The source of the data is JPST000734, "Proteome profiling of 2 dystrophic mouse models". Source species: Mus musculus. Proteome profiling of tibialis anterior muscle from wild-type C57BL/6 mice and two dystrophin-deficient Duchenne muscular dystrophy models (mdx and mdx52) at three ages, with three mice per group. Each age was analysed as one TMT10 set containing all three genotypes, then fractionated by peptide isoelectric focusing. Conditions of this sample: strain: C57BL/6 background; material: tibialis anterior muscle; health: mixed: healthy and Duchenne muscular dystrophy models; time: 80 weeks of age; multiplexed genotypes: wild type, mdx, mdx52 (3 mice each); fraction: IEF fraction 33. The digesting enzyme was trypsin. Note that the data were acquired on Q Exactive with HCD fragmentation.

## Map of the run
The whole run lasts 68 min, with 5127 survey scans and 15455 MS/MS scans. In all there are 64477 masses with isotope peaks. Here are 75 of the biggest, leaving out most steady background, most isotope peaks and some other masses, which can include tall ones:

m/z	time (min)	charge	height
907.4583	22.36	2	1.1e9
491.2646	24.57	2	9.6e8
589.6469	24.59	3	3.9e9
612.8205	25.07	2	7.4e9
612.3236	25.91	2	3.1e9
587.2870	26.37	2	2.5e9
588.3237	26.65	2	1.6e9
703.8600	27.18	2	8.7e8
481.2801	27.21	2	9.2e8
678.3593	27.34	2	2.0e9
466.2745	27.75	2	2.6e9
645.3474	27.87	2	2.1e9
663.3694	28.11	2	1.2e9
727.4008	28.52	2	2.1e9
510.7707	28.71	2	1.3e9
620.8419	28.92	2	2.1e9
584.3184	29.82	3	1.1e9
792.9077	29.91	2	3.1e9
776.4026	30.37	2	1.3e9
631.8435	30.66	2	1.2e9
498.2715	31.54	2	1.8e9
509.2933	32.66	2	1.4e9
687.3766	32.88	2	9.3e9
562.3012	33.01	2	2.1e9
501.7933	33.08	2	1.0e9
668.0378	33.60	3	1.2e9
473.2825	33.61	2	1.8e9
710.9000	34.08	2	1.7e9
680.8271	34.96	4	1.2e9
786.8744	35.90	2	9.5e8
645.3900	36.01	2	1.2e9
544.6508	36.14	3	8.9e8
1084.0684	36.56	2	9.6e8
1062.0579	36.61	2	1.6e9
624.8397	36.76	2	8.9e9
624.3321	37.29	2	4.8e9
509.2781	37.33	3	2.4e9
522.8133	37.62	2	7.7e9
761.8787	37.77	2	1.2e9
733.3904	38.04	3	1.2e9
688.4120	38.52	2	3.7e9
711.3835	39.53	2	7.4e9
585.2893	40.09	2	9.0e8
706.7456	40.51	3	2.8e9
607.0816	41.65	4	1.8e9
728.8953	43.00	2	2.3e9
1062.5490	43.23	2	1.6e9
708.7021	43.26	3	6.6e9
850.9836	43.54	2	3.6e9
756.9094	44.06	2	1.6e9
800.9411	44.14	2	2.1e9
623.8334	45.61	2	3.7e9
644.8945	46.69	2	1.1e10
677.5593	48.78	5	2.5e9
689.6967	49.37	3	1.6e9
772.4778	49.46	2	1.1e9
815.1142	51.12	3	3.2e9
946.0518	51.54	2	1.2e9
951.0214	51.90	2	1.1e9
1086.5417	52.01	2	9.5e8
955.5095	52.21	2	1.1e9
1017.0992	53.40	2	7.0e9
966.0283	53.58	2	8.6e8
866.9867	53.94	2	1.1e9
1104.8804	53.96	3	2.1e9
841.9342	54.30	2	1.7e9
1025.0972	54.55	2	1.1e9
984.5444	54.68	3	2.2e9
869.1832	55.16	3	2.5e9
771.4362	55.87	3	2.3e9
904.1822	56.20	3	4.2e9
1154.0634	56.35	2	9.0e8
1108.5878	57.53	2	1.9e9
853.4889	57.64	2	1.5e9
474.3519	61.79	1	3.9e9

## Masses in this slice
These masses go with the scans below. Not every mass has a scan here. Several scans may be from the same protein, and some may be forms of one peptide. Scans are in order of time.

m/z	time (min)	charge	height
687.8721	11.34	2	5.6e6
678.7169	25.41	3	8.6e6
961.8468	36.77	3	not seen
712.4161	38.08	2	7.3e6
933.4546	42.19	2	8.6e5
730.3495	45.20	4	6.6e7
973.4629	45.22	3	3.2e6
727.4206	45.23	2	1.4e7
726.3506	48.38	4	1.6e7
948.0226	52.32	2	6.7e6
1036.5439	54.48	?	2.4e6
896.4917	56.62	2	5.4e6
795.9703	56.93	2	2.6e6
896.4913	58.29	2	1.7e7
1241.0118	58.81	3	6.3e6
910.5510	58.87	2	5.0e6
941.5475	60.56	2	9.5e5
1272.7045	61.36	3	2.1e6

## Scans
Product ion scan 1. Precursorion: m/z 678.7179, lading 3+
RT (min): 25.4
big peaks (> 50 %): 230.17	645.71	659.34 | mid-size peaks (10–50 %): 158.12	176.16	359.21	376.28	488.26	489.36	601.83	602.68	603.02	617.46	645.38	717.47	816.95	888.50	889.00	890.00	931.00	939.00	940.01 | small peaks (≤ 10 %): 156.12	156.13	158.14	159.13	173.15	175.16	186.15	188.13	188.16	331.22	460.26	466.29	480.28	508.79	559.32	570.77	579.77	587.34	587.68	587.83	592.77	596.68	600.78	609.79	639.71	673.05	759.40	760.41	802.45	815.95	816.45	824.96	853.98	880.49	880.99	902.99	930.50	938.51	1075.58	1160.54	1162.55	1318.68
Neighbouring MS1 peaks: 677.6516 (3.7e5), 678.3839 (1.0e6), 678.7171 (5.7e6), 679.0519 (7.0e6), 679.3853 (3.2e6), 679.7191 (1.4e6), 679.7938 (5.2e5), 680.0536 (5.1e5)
Putative peptide: (+229.16)-EENK(+229.16)GGEDK(+100.02)LK(+229.16)
Confidence in the match: 0.90
From: 14-3-3 protein epsilon (Ywhae, P62259)
Fragment matches: {"cleaved tag": 230.17, "b8++": 659.34, "y3": 717.47, "b1": 359.21, "y1": 376.28, "b2": 488.26, "b7++": 601.83, "y2": 489.36, "a1": 331.22, "a2": 460.26, "b4++": 480.28, "precursor-NH3+++": 673.05, "y7": 1075.58, "b5++": 508.79, "y10+++": 559.32}

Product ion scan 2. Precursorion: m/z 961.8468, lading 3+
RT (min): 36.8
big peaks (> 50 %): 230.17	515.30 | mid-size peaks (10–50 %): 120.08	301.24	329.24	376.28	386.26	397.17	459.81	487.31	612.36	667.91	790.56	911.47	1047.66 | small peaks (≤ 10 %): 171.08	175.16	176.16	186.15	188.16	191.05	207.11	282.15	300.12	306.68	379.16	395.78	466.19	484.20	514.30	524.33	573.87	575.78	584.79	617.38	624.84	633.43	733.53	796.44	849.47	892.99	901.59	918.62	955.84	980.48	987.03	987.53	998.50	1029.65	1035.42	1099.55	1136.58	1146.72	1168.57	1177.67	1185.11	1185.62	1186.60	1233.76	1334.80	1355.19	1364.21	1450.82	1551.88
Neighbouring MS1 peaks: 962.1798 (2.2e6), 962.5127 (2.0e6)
Putative peptide: (+229.16)-VGEPPSDSTSFTDTSVEQGK(+229.16)K(+229.16)
Confidence in the match: 0.99
From: Immunoglobulin-like and fibronectin type III domain-containing protein 1 (Igfn1, Q3KNY0)
Fragment matches: {"b3": 515.30, "cleaved tag": 230.17, "a3": 487.31, "b2": 386.26, "b1": 329.24, "a1": 301.24, "int. PPSD": 397.17, "y8++": 667.91, "b7": 911.47, "y1": 376.28, "y3": 790.56, "F immonium": 120.08, "b4": 612.36, "y4++": 459.81, "y5": 1047.66, "y18++ M+1": 1185.62, "y8": 1334.80, "y4": 918.62, "y3++": 395.78, "int. PSD": 300.12, "y5++": 524.33, "y18++": 1185.11, "y7++": 617.38, "y6": 1146.72, "precursor-H2O+++": 955.84, "y6++": 573.87, "y4-NH3": 901.59, "b6": 796.44, "b8": 998.50, "y5-H2O": 1029.65, "b9": 1099.55, "y7": 1233.76, "int. PPSDS": 484.20, "b10-H2O": 1168.57, "y2": 733.53, "b8-H2O": 980.48, "y17++": 1136.58, "y12++": 892.99, "y14++": 987.03, "int. PPS": 282.15}

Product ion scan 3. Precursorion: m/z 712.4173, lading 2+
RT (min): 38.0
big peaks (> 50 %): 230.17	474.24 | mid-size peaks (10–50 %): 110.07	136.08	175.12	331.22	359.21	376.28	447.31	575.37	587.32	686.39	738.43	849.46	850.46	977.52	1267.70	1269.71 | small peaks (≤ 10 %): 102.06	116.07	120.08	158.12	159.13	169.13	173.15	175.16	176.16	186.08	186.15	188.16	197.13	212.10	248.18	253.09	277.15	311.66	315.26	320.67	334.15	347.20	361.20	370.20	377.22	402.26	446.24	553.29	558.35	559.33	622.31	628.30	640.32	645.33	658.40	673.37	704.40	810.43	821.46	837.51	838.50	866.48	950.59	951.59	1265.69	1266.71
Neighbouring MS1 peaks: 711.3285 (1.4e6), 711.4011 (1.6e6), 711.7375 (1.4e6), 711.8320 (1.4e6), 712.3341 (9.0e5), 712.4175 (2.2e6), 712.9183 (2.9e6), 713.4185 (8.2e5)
Putative peptide: (+229.16)-EDLVYQAK(+229.16)
Confidence in the match: 0.99
From: 14-3-3 protein epsilon (Ywhae, P62259)
Fragment matches: {"b2": 474.24, "cleaved tag": 230.17, "b3": 587.32, "y1": 376.28, "b4": 686.39, "y2": 447.31, "y4": 738.43, "b1": 359.21, "y3": 575.37, "Y immonium": 136.08, "a1": 331.22, "b6": 977.52, "b5": 849.46, "a4": 658.40, "a3": 559.33, "y6 M+1": 951.59, "y6": 950.59, "y5": 837.51, "y3-NH3": 558.35, "E immonium": 102.06, "a5": 821.46, "a2": 446.24}

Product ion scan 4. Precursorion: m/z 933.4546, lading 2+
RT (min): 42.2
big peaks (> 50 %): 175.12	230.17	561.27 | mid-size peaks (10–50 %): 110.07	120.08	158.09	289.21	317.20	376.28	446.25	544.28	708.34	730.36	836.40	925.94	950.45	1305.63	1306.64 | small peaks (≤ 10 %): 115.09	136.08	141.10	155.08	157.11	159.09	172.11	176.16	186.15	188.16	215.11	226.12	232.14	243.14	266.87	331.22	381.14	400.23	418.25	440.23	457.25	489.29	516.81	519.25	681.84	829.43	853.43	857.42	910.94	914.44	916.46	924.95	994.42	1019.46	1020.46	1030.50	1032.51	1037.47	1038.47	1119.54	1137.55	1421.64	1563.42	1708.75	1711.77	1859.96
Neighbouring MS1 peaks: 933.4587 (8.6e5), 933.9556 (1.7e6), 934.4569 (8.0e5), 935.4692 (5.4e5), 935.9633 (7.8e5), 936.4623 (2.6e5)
Putative peptide: (+229.16)-SEDFQNSVWSGPAGR
Confidence in the match: 0.99
From: Elongation factor-like GTPase 1 (Efl1, Q8C0D5)
Fragment matches: {"cleaved tag": 230.17, "b3": 561.27, "y1": 175.12, "b1": 317.20, "b2": 446.25, "y7": 730.36, "F immonium": 120.08, "b5": 836.40, "b4": 708.34, "b6": 950.45, "y6": 544.28, "y1-NH3": 158.09, "y12": 1305.63, "a1": 289.21, "W immonium": 159.09, "y5": 457.25, "precursor-NH3++": 924.95, "y10": 1030.50, "a2": 418.25, "y2-NH3": 215.11, "b7 M+1": 1038.47, "y9": 916.46, "y8": 829.43, "y5-NH3": 440.23, "int. GP": 155.08, "y4": 400.23, "int. GPA": 226.12, "y2": 232.14, "b7": 1037.47, "b7-H2O": 1019.46, "y1-H2O": 157.11}

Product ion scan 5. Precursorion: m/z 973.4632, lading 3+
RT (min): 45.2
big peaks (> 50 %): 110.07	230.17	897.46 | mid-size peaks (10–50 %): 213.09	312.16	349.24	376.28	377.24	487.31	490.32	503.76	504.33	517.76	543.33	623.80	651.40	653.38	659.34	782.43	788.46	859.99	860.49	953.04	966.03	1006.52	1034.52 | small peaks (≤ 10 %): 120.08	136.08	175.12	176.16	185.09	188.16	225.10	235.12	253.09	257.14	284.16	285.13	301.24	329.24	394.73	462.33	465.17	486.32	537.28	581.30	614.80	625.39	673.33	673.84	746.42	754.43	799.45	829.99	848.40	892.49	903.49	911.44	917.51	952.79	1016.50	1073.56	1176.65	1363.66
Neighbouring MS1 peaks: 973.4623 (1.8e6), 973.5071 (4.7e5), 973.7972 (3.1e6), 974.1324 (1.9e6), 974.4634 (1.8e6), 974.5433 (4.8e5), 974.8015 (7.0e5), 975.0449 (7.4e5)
Putative peptide: (+229.16)-FIYEN(+0.98)HPDVFSDSSM(+15.99)DHFQK(+229.16)
Confidence in the match: 0.99
From: Myozenin-1 (Myoz1, Q9JK37)
Fragment matches: {"cleaved tag": 230.17, "b5": 897.46, "H immonium": 110.07, "b8++": 623.80, "y1": 376.28, "b1": 377.24, "y3": 651.40, "int. PD": 213.09, "y2": 504.33, "y4": 788.46, "b2": 490.32, "b6++": 517.76, "b6": 1034.52, "a1": 349.24, "int. PDV": 312.16, "a6": 1006.52, "b4": 782.43, "b3": 653.38, "y2-NH3": 487.31, "b8-H2O++": 614.80, "int. N(+0.98)H": 253.09, "F immonium": 120.08, "b9++ M+1": 673.84, "b9++": 673.33, "int. N(+0.98)H-CO": 225.10, "a2": 462.33, "y4++": 394.73, "Y immonium": 136.08, "y2-H2O": 486.32, "int. HF": 285.13, "a3": 625.39, "a4": 754.43, "y5": 903.49, "int. PD-CO": 185.09, "int. HP": 235.12, "b6-H2O": 1016.50, "y7-CH4SO": 1073.56, "int. HF-CO": 257.14, "int. N(+0.98)HPD": 465.17}

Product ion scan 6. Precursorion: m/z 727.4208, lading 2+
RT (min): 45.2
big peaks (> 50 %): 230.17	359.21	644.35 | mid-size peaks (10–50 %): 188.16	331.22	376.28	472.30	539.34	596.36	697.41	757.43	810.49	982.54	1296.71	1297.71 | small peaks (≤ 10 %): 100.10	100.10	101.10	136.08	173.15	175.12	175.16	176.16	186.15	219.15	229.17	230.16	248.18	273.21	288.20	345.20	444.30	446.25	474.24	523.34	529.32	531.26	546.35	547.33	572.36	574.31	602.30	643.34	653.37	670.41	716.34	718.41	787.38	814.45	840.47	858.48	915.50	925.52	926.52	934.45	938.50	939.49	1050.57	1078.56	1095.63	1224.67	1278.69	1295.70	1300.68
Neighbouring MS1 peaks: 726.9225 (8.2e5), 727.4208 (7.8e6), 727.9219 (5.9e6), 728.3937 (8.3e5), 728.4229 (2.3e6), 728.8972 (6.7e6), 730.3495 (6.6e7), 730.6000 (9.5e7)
Putative peptide: (+229.16)-ELGDLTGYK(+229.16)
Confidence in the match: 0.99
From: Immunoglobulin-like and fibronectin type III domain-containing protein 1 (Igfn1, Q3KNY0)
Fragment matches: {"cleaved tag": 230.17, "b4": 644.35, "b1": 359.21, "y1": 376.28, "a1": 331.22, "y3": 596.36, "y5": 810.49, "y4": 697.41, "b2": 472.30, "y7": 982.54, "y2": 539.34, "b5": 757.43, "a2": 444.30, "y8": 1095.63, "b3": 529.32, "b6": 858.48, "b7": 915.50, "precursor-H2O++": 718.41, "a8": 1050.57, "b8": 1078.56, "b6-H2O": 840.47, "y6": 925.52, "Y immonium": 136.08}

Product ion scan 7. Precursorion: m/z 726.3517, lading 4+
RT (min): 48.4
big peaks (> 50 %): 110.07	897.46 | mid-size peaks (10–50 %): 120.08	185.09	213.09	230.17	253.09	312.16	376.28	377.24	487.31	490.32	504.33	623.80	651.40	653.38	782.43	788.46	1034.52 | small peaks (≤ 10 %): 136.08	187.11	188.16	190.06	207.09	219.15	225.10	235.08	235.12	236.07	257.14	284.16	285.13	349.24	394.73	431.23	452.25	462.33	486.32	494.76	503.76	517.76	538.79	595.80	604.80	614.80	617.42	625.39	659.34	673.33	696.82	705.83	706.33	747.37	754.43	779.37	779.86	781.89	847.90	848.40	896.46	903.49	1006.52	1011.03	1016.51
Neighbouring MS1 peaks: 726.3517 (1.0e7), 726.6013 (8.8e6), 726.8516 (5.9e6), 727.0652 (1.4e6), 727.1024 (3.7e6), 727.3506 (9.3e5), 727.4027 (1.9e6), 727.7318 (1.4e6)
Against scan 5, this peptide measures about 15.99 Da lighter. The peaks in common include that scan's b8++, b9++, y1, y2, y3, y4, y4++ and y5.
Putative peptide: (+229.16)-FIYEN(+0.98)HPDVFSDSSMDHFQK(+229.16)
Confidence in the match: 0.95
From: Myozenin-1 (Myoz1, Q9JK37)
Fragment matches: {"H immonium": 110.07, "b5": 897.46, "cleaved tag": 230.17, "int. PD": 213.09, "y2": 504.33, "y1": 376.28, "y3": 651.40, "b1": 377.24, "b2": 490.32, "b8++": 623.80, "int. PDV": 312.16, "F immonium": 120.08, "b6": 1034.52, "y2-NH3": 487.31, "b3": 653.38, "y4": 788.46, "int. N(+0.98)H": 253.09, "b4": 782.43, "int. PD-CO": 185.09, "b6++": 517.76, "y4++": 394.73, "a1": 349.24, "int. N(+0.98)H-CO": 225.10, "y2-H2O": 486.32, "y8++": 604.80, "b9++": 673.33, "a6": 1006.52, "y5": 903.49, "int. HF": 285.13, "a2": 462.33, "y10++ M+1": 706.33, "b8-H2O++": 614.80, "Y immonium": 136.08, "int. HF-CO": 257.14, "y10++": 705.83, "y11++ M+1": 779.86, "b12++ M+1": 848.40, "b6-H2O": 1016.51, "a4": 754.43, "int. HP": 235.12, "b12++": 847.90, "a3": 625.39, "y11++": 779.37, "y10-H2O++": 696.82, "y8-H2O++": 595.80, "y5++": 452.25}

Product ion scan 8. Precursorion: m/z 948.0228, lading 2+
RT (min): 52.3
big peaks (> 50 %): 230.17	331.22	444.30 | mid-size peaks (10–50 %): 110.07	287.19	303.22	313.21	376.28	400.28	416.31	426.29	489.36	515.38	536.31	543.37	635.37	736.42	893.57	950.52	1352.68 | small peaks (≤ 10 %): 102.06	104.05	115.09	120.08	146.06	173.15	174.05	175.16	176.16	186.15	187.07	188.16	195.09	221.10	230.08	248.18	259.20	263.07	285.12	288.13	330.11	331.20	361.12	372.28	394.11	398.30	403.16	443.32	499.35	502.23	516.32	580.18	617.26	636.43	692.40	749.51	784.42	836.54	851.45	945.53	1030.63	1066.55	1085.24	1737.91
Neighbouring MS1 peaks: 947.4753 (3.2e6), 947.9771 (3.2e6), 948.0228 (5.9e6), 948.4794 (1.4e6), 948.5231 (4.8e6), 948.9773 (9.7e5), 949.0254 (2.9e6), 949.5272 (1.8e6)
Putative peptide: (+229.16)-TIVPW(+3.99)DVDTVC(+57.02)K(+229.16)
Confidence in the match: 0.85
From: 2-oxoisovalerate dehydrogenase subunit beta, mitochondrial (Bckdhb, Q6P3A8)
Fragment matches: {"b2": 444.30, "b1": 331.22, "cleaved tag": 230.17, "b3": 543.37, "y1": 376.28, "y2": 536.31, "a2": 416.31, "y4": 736.42, "a1": 303.22, "a3": 515.38, "b2-H2O": 426.29, "y9": 1352.68, "y3": 635.37, "y6": 950.52, "int. PW(+3.99)D": 403.16, "y5": 851.45, "int. PW(+3.99)": 288.13, "b6": 945.53, "int. PW(+3.99)DVD": 617.26, "int. VPW(+3.99)D": 502.23}

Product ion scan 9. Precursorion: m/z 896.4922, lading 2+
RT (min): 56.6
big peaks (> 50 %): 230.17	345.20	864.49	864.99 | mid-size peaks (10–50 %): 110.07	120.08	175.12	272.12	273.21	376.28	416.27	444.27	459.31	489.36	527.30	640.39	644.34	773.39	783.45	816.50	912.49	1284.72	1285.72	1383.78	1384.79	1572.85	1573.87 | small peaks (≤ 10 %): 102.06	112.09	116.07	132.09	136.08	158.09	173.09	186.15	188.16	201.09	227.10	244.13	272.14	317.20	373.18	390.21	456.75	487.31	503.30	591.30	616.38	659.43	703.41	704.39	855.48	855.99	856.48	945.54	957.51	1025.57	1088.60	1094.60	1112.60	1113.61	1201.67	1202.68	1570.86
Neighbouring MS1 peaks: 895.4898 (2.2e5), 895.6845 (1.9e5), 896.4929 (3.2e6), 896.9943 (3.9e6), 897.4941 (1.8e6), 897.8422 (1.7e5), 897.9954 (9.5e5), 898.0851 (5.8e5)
Putative peptide: (+229.16)-DVM(+15.99)LE(+14.02)ELSLLTNR
Confidence in the match: 0.85
From: Myozenin-1 (Myoz1, Q9JK37)
Fragment matches: {"b1": 345.20, "precursor-CH4SO++ M+1": 864.99, "cleaved tag": 230.17, "precursor-CH4SO++": 864.49, "a2": 416.27, "b3-CH4SO": 527.30, "b2": 444.27, "y1": 175.12, "b6-CH4SO": 912.49, "b4-CH4SO": 640.39, "y11-CH4SO M+1": 1285.72, "b5-CH4SO": 783.45, "y12-CH4SO M+1": 1384.79, "y7": 816.50, "y11-CH4SO": 1284.72, "y12-CH4SO": 1383.78, "y8": 945.54, "y1-NH3": 158.09, "a1": 317.20, "y9": 1088.60, "y6": 703.41, "y10 M+1": 1202.68, "b3": 591.30, "b8-CH4SO M+1": 1113.61, "y3": 390.21, "y2-NH3": 272.14, "y4": 503.30, "b4": 704.39, "y10": 1201.67, "y3-NH3": 373.18, "y5": 616.38, "b8-CH4SO": 1112.60, "R-NH3 immonium": 112.09, "E immonium": 102.06}

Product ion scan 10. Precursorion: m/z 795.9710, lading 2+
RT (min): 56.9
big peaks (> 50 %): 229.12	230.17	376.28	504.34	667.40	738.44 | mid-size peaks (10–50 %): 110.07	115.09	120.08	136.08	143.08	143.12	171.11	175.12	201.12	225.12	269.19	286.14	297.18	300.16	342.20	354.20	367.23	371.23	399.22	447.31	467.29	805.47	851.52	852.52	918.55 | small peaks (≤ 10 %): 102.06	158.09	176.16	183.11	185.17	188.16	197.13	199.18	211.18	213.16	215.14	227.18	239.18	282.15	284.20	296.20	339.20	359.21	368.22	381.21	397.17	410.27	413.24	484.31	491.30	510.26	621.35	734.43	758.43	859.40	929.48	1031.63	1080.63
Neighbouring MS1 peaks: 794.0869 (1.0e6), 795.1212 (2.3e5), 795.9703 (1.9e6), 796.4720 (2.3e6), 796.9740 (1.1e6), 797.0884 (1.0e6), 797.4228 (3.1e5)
Putative peptide: VELGIDLLAYGAK(+229.16)
Confidence in the match: 0.99
From: Myozenin-1 (Myoz1, Q9JK37)
Fragment matches: {"y3": 504.34, "cleaved tag": 230.17, "y1": 376.28, "b2": 229.12, "y4": 667.40, "y5": 738.44, "a2": 201.12, "y2": 447.31, "b4": 399.22, "int. GID": 286.14, "int. LG": 171.11, "b3": 342.20, "int. LG-CO": 143.12, "y6 M+1": 852.52, "y6": 851.52, "Y immonium": 136.08, "int. ELG": 300.16, "a4": 371.23, "int. ELGI": 413.24, "int. LGI": 284.20, "int. LL": 227.18, "int. LL-CO": 199.18, "E immonium": 102.06, "b4-H2O": 381.21, "int. ELG-H2O": 282.15}

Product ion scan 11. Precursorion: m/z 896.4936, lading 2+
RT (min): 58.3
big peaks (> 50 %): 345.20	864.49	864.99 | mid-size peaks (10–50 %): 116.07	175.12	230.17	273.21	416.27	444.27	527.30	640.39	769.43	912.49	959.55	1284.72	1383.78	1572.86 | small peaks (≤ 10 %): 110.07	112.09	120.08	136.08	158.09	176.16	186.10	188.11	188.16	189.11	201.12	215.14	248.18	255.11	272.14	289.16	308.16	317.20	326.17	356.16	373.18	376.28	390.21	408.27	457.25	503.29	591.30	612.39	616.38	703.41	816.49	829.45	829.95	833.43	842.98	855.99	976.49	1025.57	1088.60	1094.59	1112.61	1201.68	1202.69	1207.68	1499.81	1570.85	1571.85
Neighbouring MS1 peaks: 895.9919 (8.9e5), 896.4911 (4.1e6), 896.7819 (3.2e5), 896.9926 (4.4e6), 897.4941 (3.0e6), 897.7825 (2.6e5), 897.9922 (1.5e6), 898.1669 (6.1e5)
Same precursor as scan 9, but 2 min later. A modification may sit on another residue here, which would move the fragments between the two sites. Shared peaks include scan 9's y1, y3, y4, y5, y6, y7, y9 and y10.
Putative peptide: (+229.16)-DVM(+15.99)LEE(+14.02)LSLLTNR
Confidence in the match: 0.90
From: Myozenin-1 (Myoz1, Q9JK37)
Fragment matches: {"b1": 345.20, "precursor-CH4SO++ M+1": 864.99, "precursor-CH4SO++": 864.49, "a2": 416.27, "cleaved tag": 230.17, "b2": 444.27, "b5-CH4SO": 769.43, "b3-CH4SO": 527.30, "y1": 175.12, "b6-CH4SO": 912.49, "y11-CH4SO": 1284.72, "y8": 959.55, "b4-CH4SO": 640.39, "y12-CH4SO": 1383.78, "y6": 703.41, "a1": 317.20, "y1-NH3": 158.09, "y2-NH3": 272.14, "y9": 1088.60, "b3": 591.30, "y3": 390.21, "y5": 616.38, "y3-NH3": 373.18, "b5": 833.43, "b7-CH4SO": 1025.57, "y10 M+1": 1202.69, "y10": 1201.68, "y7": 816.49, "y4": 503.29, "b6": 976.49, "b8-CH4SO": 1112.61, "y2": 289.16, "R-NH3 immonium": 112.09}

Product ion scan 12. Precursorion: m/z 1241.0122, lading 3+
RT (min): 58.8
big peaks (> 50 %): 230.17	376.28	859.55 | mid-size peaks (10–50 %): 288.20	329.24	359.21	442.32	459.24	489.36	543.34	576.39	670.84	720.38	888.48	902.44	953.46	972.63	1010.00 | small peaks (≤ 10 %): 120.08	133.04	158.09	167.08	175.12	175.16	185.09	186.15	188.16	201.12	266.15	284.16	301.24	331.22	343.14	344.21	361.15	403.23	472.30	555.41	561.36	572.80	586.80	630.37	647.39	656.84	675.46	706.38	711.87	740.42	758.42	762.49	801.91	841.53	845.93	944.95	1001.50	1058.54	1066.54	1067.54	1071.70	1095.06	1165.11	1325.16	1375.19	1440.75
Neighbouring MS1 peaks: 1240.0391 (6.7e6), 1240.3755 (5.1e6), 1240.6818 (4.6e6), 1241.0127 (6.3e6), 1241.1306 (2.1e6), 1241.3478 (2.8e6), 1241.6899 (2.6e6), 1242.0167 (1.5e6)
Putative peptide: (+229.16)-NDQSLDRNPAVYSTDLLGVC(+57.02)SLVIPSVSLK(+229.16) with an M+2 precursor
Confidence in the match: 0.99
From: Immunoglobulin-like and fibronectin type III domain-containing protein 1 (Igfn1, Q3KNY0)
Fragment matches: {"y6": 859.55, "cleaved tag": 230.17, "y1": 376.28, "b15++": 953.46, "y3": 576.39, "b2": 459.24, "y2": 489.36, "b6": 902.44, "y7": 972.63, "b11++": 720.38, "b10++": 670.84, "b16++": 1010.00, "int. C(+57.02)SL": 361.15, "y4": 675.46, "b1": 344.21, "y5": 762.49, "b18++": 1095.06, "y8": 1071.70, "b15-NH3++": 944.95, "b8++": 586.80, "int. PS": 185.09, "y6-H2O": 841.53, "b12++": 801.91, "b17++": 1066.54, "int. C(+57.02)SL-H2O": 343.14, "int. SL": 201.12, "b7": 1058.54, "int. PS-H2O": 167.08, "b16-NH3++": 1001.50, "b11-NH3++": 711.87, "int. PSV": 284.16, "C(cam) immonium": 133.04, "int. PSV-H2O": 266.15}

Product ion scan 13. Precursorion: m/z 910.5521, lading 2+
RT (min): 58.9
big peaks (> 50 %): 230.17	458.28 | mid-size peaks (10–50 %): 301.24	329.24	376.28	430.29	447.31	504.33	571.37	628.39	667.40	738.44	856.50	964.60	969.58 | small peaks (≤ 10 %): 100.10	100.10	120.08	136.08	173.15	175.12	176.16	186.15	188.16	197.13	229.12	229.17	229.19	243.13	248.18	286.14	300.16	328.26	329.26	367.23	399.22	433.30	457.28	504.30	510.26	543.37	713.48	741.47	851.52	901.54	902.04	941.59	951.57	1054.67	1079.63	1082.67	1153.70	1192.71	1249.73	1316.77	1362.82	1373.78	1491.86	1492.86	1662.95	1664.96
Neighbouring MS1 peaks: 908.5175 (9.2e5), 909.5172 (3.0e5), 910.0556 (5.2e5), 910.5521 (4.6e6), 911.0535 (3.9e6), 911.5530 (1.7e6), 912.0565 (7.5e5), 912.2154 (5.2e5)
Against scan 10, the neutral mass is about 229.16 Da heavier. Shared peaks include scan 10's y1, y2, y3, y4, y5 and y6. Shifted by that mass: scan 10's b2 to 458.28, b3 to 571.37, b4 to 628.39.
Putative peptide: (+229.16)-VELGIDLLAYGAK(+229.16)
Confidence in the match: 0.99
From: Myozenin-1 (Myoz1, Q9JK37)
Fragment matches: {"cleaved tag": 230.17, "b2": 458.28, "b6": 856.50, "y1": 376.28, "b1": 329.24, "y3": 504.33, "b4": 628.39, "y4": 667.40, "a1": 301.24, "y5": 738.44, "b7": 969.58, "b3": 571.37, "y7": 964.60, "a2": 430.29, "y2": 447.31, "y6": 851.52, "b8": 1082.67, "b5": 741.47, "b9": 1153.70, "a3": 543.37, "y8": 1079.63, "a5": 713.48, "y10": 1249.73, "int. GID": 286.14, "precursor-NH3++": 902.04, "Y immonium": 136.08, "y11": 1362.82, "int. LGID": 399.22, "int. ID": 229.12, "b10": 1316.77, "a8": 1054.67, "int. EL": 243.13, "y9": 1192.71, "b11": 1373.78, "int. ELG": 300.16, "precursor-H2O++": 901.54, "a7": 941.59, "y12": 1491.86, "b7-H2O": 951.57}

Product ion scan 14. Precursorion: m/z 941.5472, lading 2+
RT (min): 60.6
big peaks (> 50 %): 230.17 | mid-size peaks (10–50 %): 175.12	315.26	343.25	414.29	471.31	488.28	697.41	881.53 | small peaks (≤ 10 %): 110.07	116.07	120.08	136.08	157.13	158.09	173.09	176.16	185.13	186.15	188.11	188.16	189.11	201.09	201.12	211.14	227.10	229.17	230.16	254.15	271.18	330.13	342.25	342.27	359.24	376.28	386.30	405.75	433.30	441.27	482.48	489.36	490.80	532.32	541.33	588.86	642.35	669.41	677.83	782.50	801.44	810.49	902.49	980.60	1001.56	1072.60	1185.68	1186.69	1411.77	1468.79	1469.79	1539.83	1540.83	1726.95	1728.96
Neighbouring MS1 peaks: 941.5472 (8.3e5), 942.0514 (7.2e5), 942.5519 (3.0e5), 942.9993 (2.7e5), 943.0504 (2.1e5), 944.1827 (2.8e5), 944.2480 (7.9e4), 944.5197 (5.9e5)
Putative peptide: (+229.16)-LAGPELAVTLAEEALR
Confidence in the match: 0.99
From: tRNA (guanosine(18)-2'-O)-methyltransferase TARBP1 (Tarbp1, E9Q368)
Fragment matches: {"cleaved tag": 230.17, "b1": 343.25, "a1": 315.26, "b2": 414.29, "y1": 175.12, "b3": 471.31, "b5": 697.41, "y4": 488.28, "b7": 881.53, "y14 M+1": 1469.79, "y14": 1468.79, "y15 M+1": 1540.83, "b6": 810.49, "y3": 359.24, "y15": 1539.83, "y10": 1072.60, "b8": 980.60, "a2": 386.30, "y13": 1411.77, "int. AE": 201.09, "y8": 902.49, "y1-NH3": 158.09, "y11 M+1": 1186.69, "y11": 1185.68, "int. PE": 227.10, "int. AE-CO": 173.09, "y2-NH3": 271.18, "int. LA": 185.13, "int. AEE": 330.13, "a6": 782.50, "a5": 669.41, "y9": 1001.56, "int. LA-CO": 157.13, "y7": 801.44, "int. VT": 201.12}

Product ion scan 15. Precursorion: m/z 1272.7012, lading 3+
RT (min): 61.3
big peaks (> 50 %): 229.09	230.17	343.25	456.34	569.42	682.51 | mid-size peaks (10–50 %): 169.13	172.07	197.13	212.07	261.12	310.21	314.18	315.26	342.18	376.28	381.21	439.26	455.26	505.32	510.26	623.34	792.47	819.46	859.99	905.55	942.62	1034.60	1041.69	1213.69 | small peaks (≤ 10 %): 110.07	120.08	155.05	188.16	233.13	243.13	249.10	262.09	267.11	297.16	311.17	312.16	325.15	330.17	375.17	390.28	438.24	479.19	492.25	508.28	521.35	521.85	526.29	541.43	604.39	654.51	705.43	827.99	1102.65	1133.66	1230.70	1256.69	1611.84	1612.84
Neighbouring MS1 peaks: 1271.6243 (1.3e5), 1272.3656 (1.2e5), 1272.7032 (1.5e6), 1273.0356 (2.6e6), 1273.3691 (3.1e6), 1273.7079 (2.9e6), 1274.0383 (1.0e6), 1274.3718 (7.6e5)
Putative peptide: (+229.16)-ILLLPYVSSELNM(+15.99)IIM(+15.99)LPDEHVELSTVEK(+229.16)
Confidence in the match: 0.99
From: Serpin B6 (Serpinb6, Q60854)
Fragment matches: {"b3": 569.42, "b4": 682.51, "b2": 456.34, "cleaved tag": 230.17, "b1": 343.25, "a1": 315.26, "y1": 376.28, "y7": 1034.60, "b6": 942.62, "int. PY": 261.12, "y2": 505.32, "y5": 792.47, "b7": 1041.69, "y6": 905.55, "y4": 705.43, "int. PY-CO": 233.13, "y3": 604.39, "y12 M+1": 1612.84, "H immonium": 110.07, "y8": 1133.66, "int. EH-H2O": 249.10, "y12": 1611.84, "int. EL": 243.13, "a3": 541.43, "int. PDEH": 479.19, "int. SEL": 330.17, "a4": 654.51, "int. EH": 267.11, "int. NM(+15.99)": 262.09, "int. LNM(+15.99)": 375.17, "int. SEL-H2O": 312.16}

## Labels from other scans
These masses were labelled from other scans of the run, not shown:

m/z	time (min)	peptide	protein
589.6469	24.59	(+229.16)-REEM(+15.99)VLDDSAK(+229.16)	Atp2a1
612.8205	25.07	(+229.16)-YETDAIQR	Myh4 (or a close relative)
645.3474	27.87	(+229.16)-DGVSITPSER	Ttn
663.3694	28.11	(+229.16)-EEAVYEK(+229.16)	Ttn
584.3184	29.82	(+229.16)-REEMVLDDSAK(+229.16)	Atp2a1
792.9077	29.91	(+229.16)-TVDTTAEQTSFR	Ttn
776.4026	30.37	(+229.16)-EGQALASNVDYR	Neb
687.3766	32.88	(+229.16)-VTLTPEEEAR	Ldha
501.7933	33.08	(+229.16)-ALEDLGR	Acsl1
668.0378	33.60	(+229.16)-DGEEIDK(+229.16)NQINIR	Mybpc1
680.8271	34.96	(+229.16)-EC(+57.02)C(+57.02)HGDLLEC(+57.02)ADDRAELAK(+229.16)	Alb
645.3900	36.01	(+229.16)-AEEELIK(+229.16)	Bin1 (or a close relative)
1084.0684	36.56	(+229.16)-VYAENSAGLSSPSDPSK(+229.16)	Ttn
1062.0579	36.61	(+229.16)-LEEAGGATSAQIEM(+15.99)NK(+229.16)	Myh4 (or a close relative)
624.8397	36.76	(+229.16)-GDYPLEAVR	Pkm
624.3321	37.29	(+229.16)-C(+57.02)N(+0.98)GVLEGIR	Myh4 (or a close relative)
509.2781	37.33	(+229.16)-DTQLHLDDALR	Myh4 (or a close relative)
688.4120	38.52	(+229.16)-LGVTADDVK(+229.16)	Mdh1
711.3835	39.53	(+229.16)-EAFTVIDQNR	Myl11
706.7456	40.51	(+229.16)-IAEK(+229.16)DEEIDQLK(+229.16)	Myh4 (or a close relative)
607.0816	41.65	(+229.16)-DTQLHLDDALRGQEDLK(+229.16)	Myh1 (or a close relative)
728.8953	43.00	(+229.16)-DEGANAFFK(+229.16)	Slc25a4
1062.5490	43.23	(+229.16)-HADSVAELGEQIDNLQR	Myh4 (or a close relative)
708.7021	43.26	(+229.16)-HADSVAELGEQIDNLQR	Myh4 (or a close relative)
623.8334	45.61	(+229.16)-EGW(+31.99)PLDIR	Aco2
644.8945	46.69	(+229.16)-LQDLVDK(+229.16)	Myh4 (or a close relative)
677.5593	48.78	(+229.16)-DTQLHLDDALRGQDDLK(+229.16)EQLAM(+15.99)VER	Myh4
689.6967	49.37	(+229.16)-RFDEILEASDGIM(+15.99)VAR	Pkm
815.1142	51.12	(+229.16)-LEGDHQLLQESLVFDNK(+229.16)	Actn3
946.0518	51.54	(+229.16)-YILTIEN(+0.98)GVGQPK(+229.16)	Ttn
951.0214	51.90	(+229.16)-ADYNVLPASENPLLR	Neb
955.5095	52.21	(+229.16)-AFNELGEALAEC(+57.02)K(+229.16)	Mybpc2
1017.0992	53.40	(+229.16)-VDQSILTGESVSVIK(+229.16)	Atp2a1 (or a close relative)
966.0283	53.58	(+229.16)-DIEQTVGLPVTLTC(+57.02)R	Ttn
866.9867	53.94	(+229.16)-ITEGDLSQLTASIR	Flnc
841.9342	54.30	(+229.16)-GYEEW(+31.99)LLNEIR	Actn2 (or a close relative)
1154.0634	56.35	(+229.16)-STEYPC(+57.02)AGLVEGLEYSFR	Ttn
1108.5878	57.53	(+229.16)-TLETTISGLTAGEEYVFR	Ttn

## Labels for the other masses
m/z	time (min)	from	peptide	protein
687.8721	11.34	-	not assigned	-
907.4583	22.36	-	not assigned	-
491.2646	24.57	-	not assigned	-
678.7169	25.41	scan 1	(+229.16)-EENK(+229.16)GGEDK(+100.02)LK(+229.16)	Ywhae
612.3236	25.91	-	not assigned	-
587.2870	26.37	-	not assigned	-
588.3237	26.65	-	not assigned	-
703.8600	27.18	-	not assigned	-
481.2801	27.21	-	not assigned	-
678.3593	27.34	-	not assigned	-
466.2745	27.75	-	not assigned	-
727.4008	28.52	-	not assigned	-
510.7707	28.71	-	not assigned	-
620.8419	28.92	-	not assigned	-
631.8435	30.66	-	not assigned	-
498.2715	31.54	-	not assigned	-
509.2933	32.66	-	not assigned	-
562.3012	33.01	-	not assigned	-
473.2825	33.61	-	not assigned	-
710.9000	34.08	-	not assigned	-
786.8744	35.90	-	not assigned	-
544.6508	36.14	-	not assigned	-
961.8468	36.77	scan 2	(+229.16)-VGEPPSDSTSFTDTSVEQGK(+229.16)K(+229.16)	Igfn1
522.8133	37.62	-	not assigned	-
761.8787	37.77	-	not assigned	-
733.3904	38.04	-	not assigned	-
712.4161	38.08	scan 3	(+229.16)-EDLVYQAK(+229.16)	Ywhae
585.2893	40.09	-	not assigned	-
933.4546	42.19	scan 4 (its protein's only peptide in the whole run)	(+229.16)-SEDFQNSVWSGPAGR	Efl1 (rests on one peptide)
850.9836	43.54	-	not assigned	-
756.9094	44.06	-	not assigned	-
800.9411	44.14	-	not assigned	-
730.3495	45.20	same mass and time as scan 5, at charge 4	(+229.16)-FIYEN(+0.98)HPDVFSDSSM(+15.99)DHFQK(+229.16)	Myoz1
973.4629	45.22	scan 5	(+229.16)-FIYEN(+0.98)HPDVFSDSSM(+15.99)DHFQK(+229.16)	Myoz1
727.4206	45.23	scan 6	(+229.16)-ELGDLTGYK(+229.16)	Igfn1
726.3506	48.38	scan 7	(+229.16)-FIYEN(+0.98)HPDVFSDSSMDHFQK(+229.16)	Myoz1
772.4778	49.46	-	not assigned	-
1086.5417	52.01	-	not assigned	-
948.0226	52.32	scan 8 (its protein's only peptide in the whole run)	(+229.16)-TIVPW(+3.99)DVDTVC(+57.02)K(+229.16)	Bckdhb (rests on one peptide)
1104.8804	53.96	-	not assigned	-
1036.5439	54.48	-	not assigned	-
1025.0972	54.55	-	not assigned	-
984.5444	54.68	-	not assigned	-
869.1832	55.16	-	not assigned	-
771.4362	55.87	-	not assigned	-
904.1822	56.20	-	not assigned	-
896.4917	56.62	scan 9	(+229.16)-DVM(+15.99)LE(+14.02)ELSLLTNR	Myoz1
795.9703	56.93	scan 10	VELGIDLLAYGAK(+229.16)	Myoz1
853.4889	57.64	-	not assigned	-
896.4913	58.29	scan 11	(+229.16)-DVM(+15.99)LEE(+14.02)LSLLTNR	Myoz1
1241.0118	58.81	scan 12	(+229.16)-NDQSLDRNPAVYSTDLLGVC(+57.02)SLVIPSVSLK(+229.16) with an M+2 precursor	Igfn1
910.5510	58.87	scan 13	(+229.16)-VELGIDLLAYGAK(+229.16)	Myoz1
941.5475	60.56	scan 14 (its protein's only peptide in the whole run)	(+229.16)-LAGPELAVTLAEEALR	Tarbp1 (rests on one peptide)
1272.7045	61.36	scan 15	(+229.16)-ILLLPYVSSELNM(+15.99)IIM(+15.99)LPDEHVELSTVEK(+229.16)	Serpinb6
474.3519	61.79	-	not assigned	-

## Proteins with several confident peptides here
- Scans 1 and 3: 2 peptides of 14-3-3 protein epsilon (Ywhae, P62259). These scans cover residues 5-12 and 70-80 of its 255 residues.
- Scans 2, 6 and 12: 3 peptides of Immunoglobulin-like and fibronectin type III domain-containing protein 1 (Igfn1, Q3KNY0). These scans cover residues 1452-1460, 2292-2312 and 2791-2820 of its 2849 residues.
- Scans 5, 7, 9, 10, 11 and 13: 3 peptides of Myozenin-1 (Myoz1, Q9JK37). These scans cover residues 43-55, 70-89 and 197-209 of its 296 residues.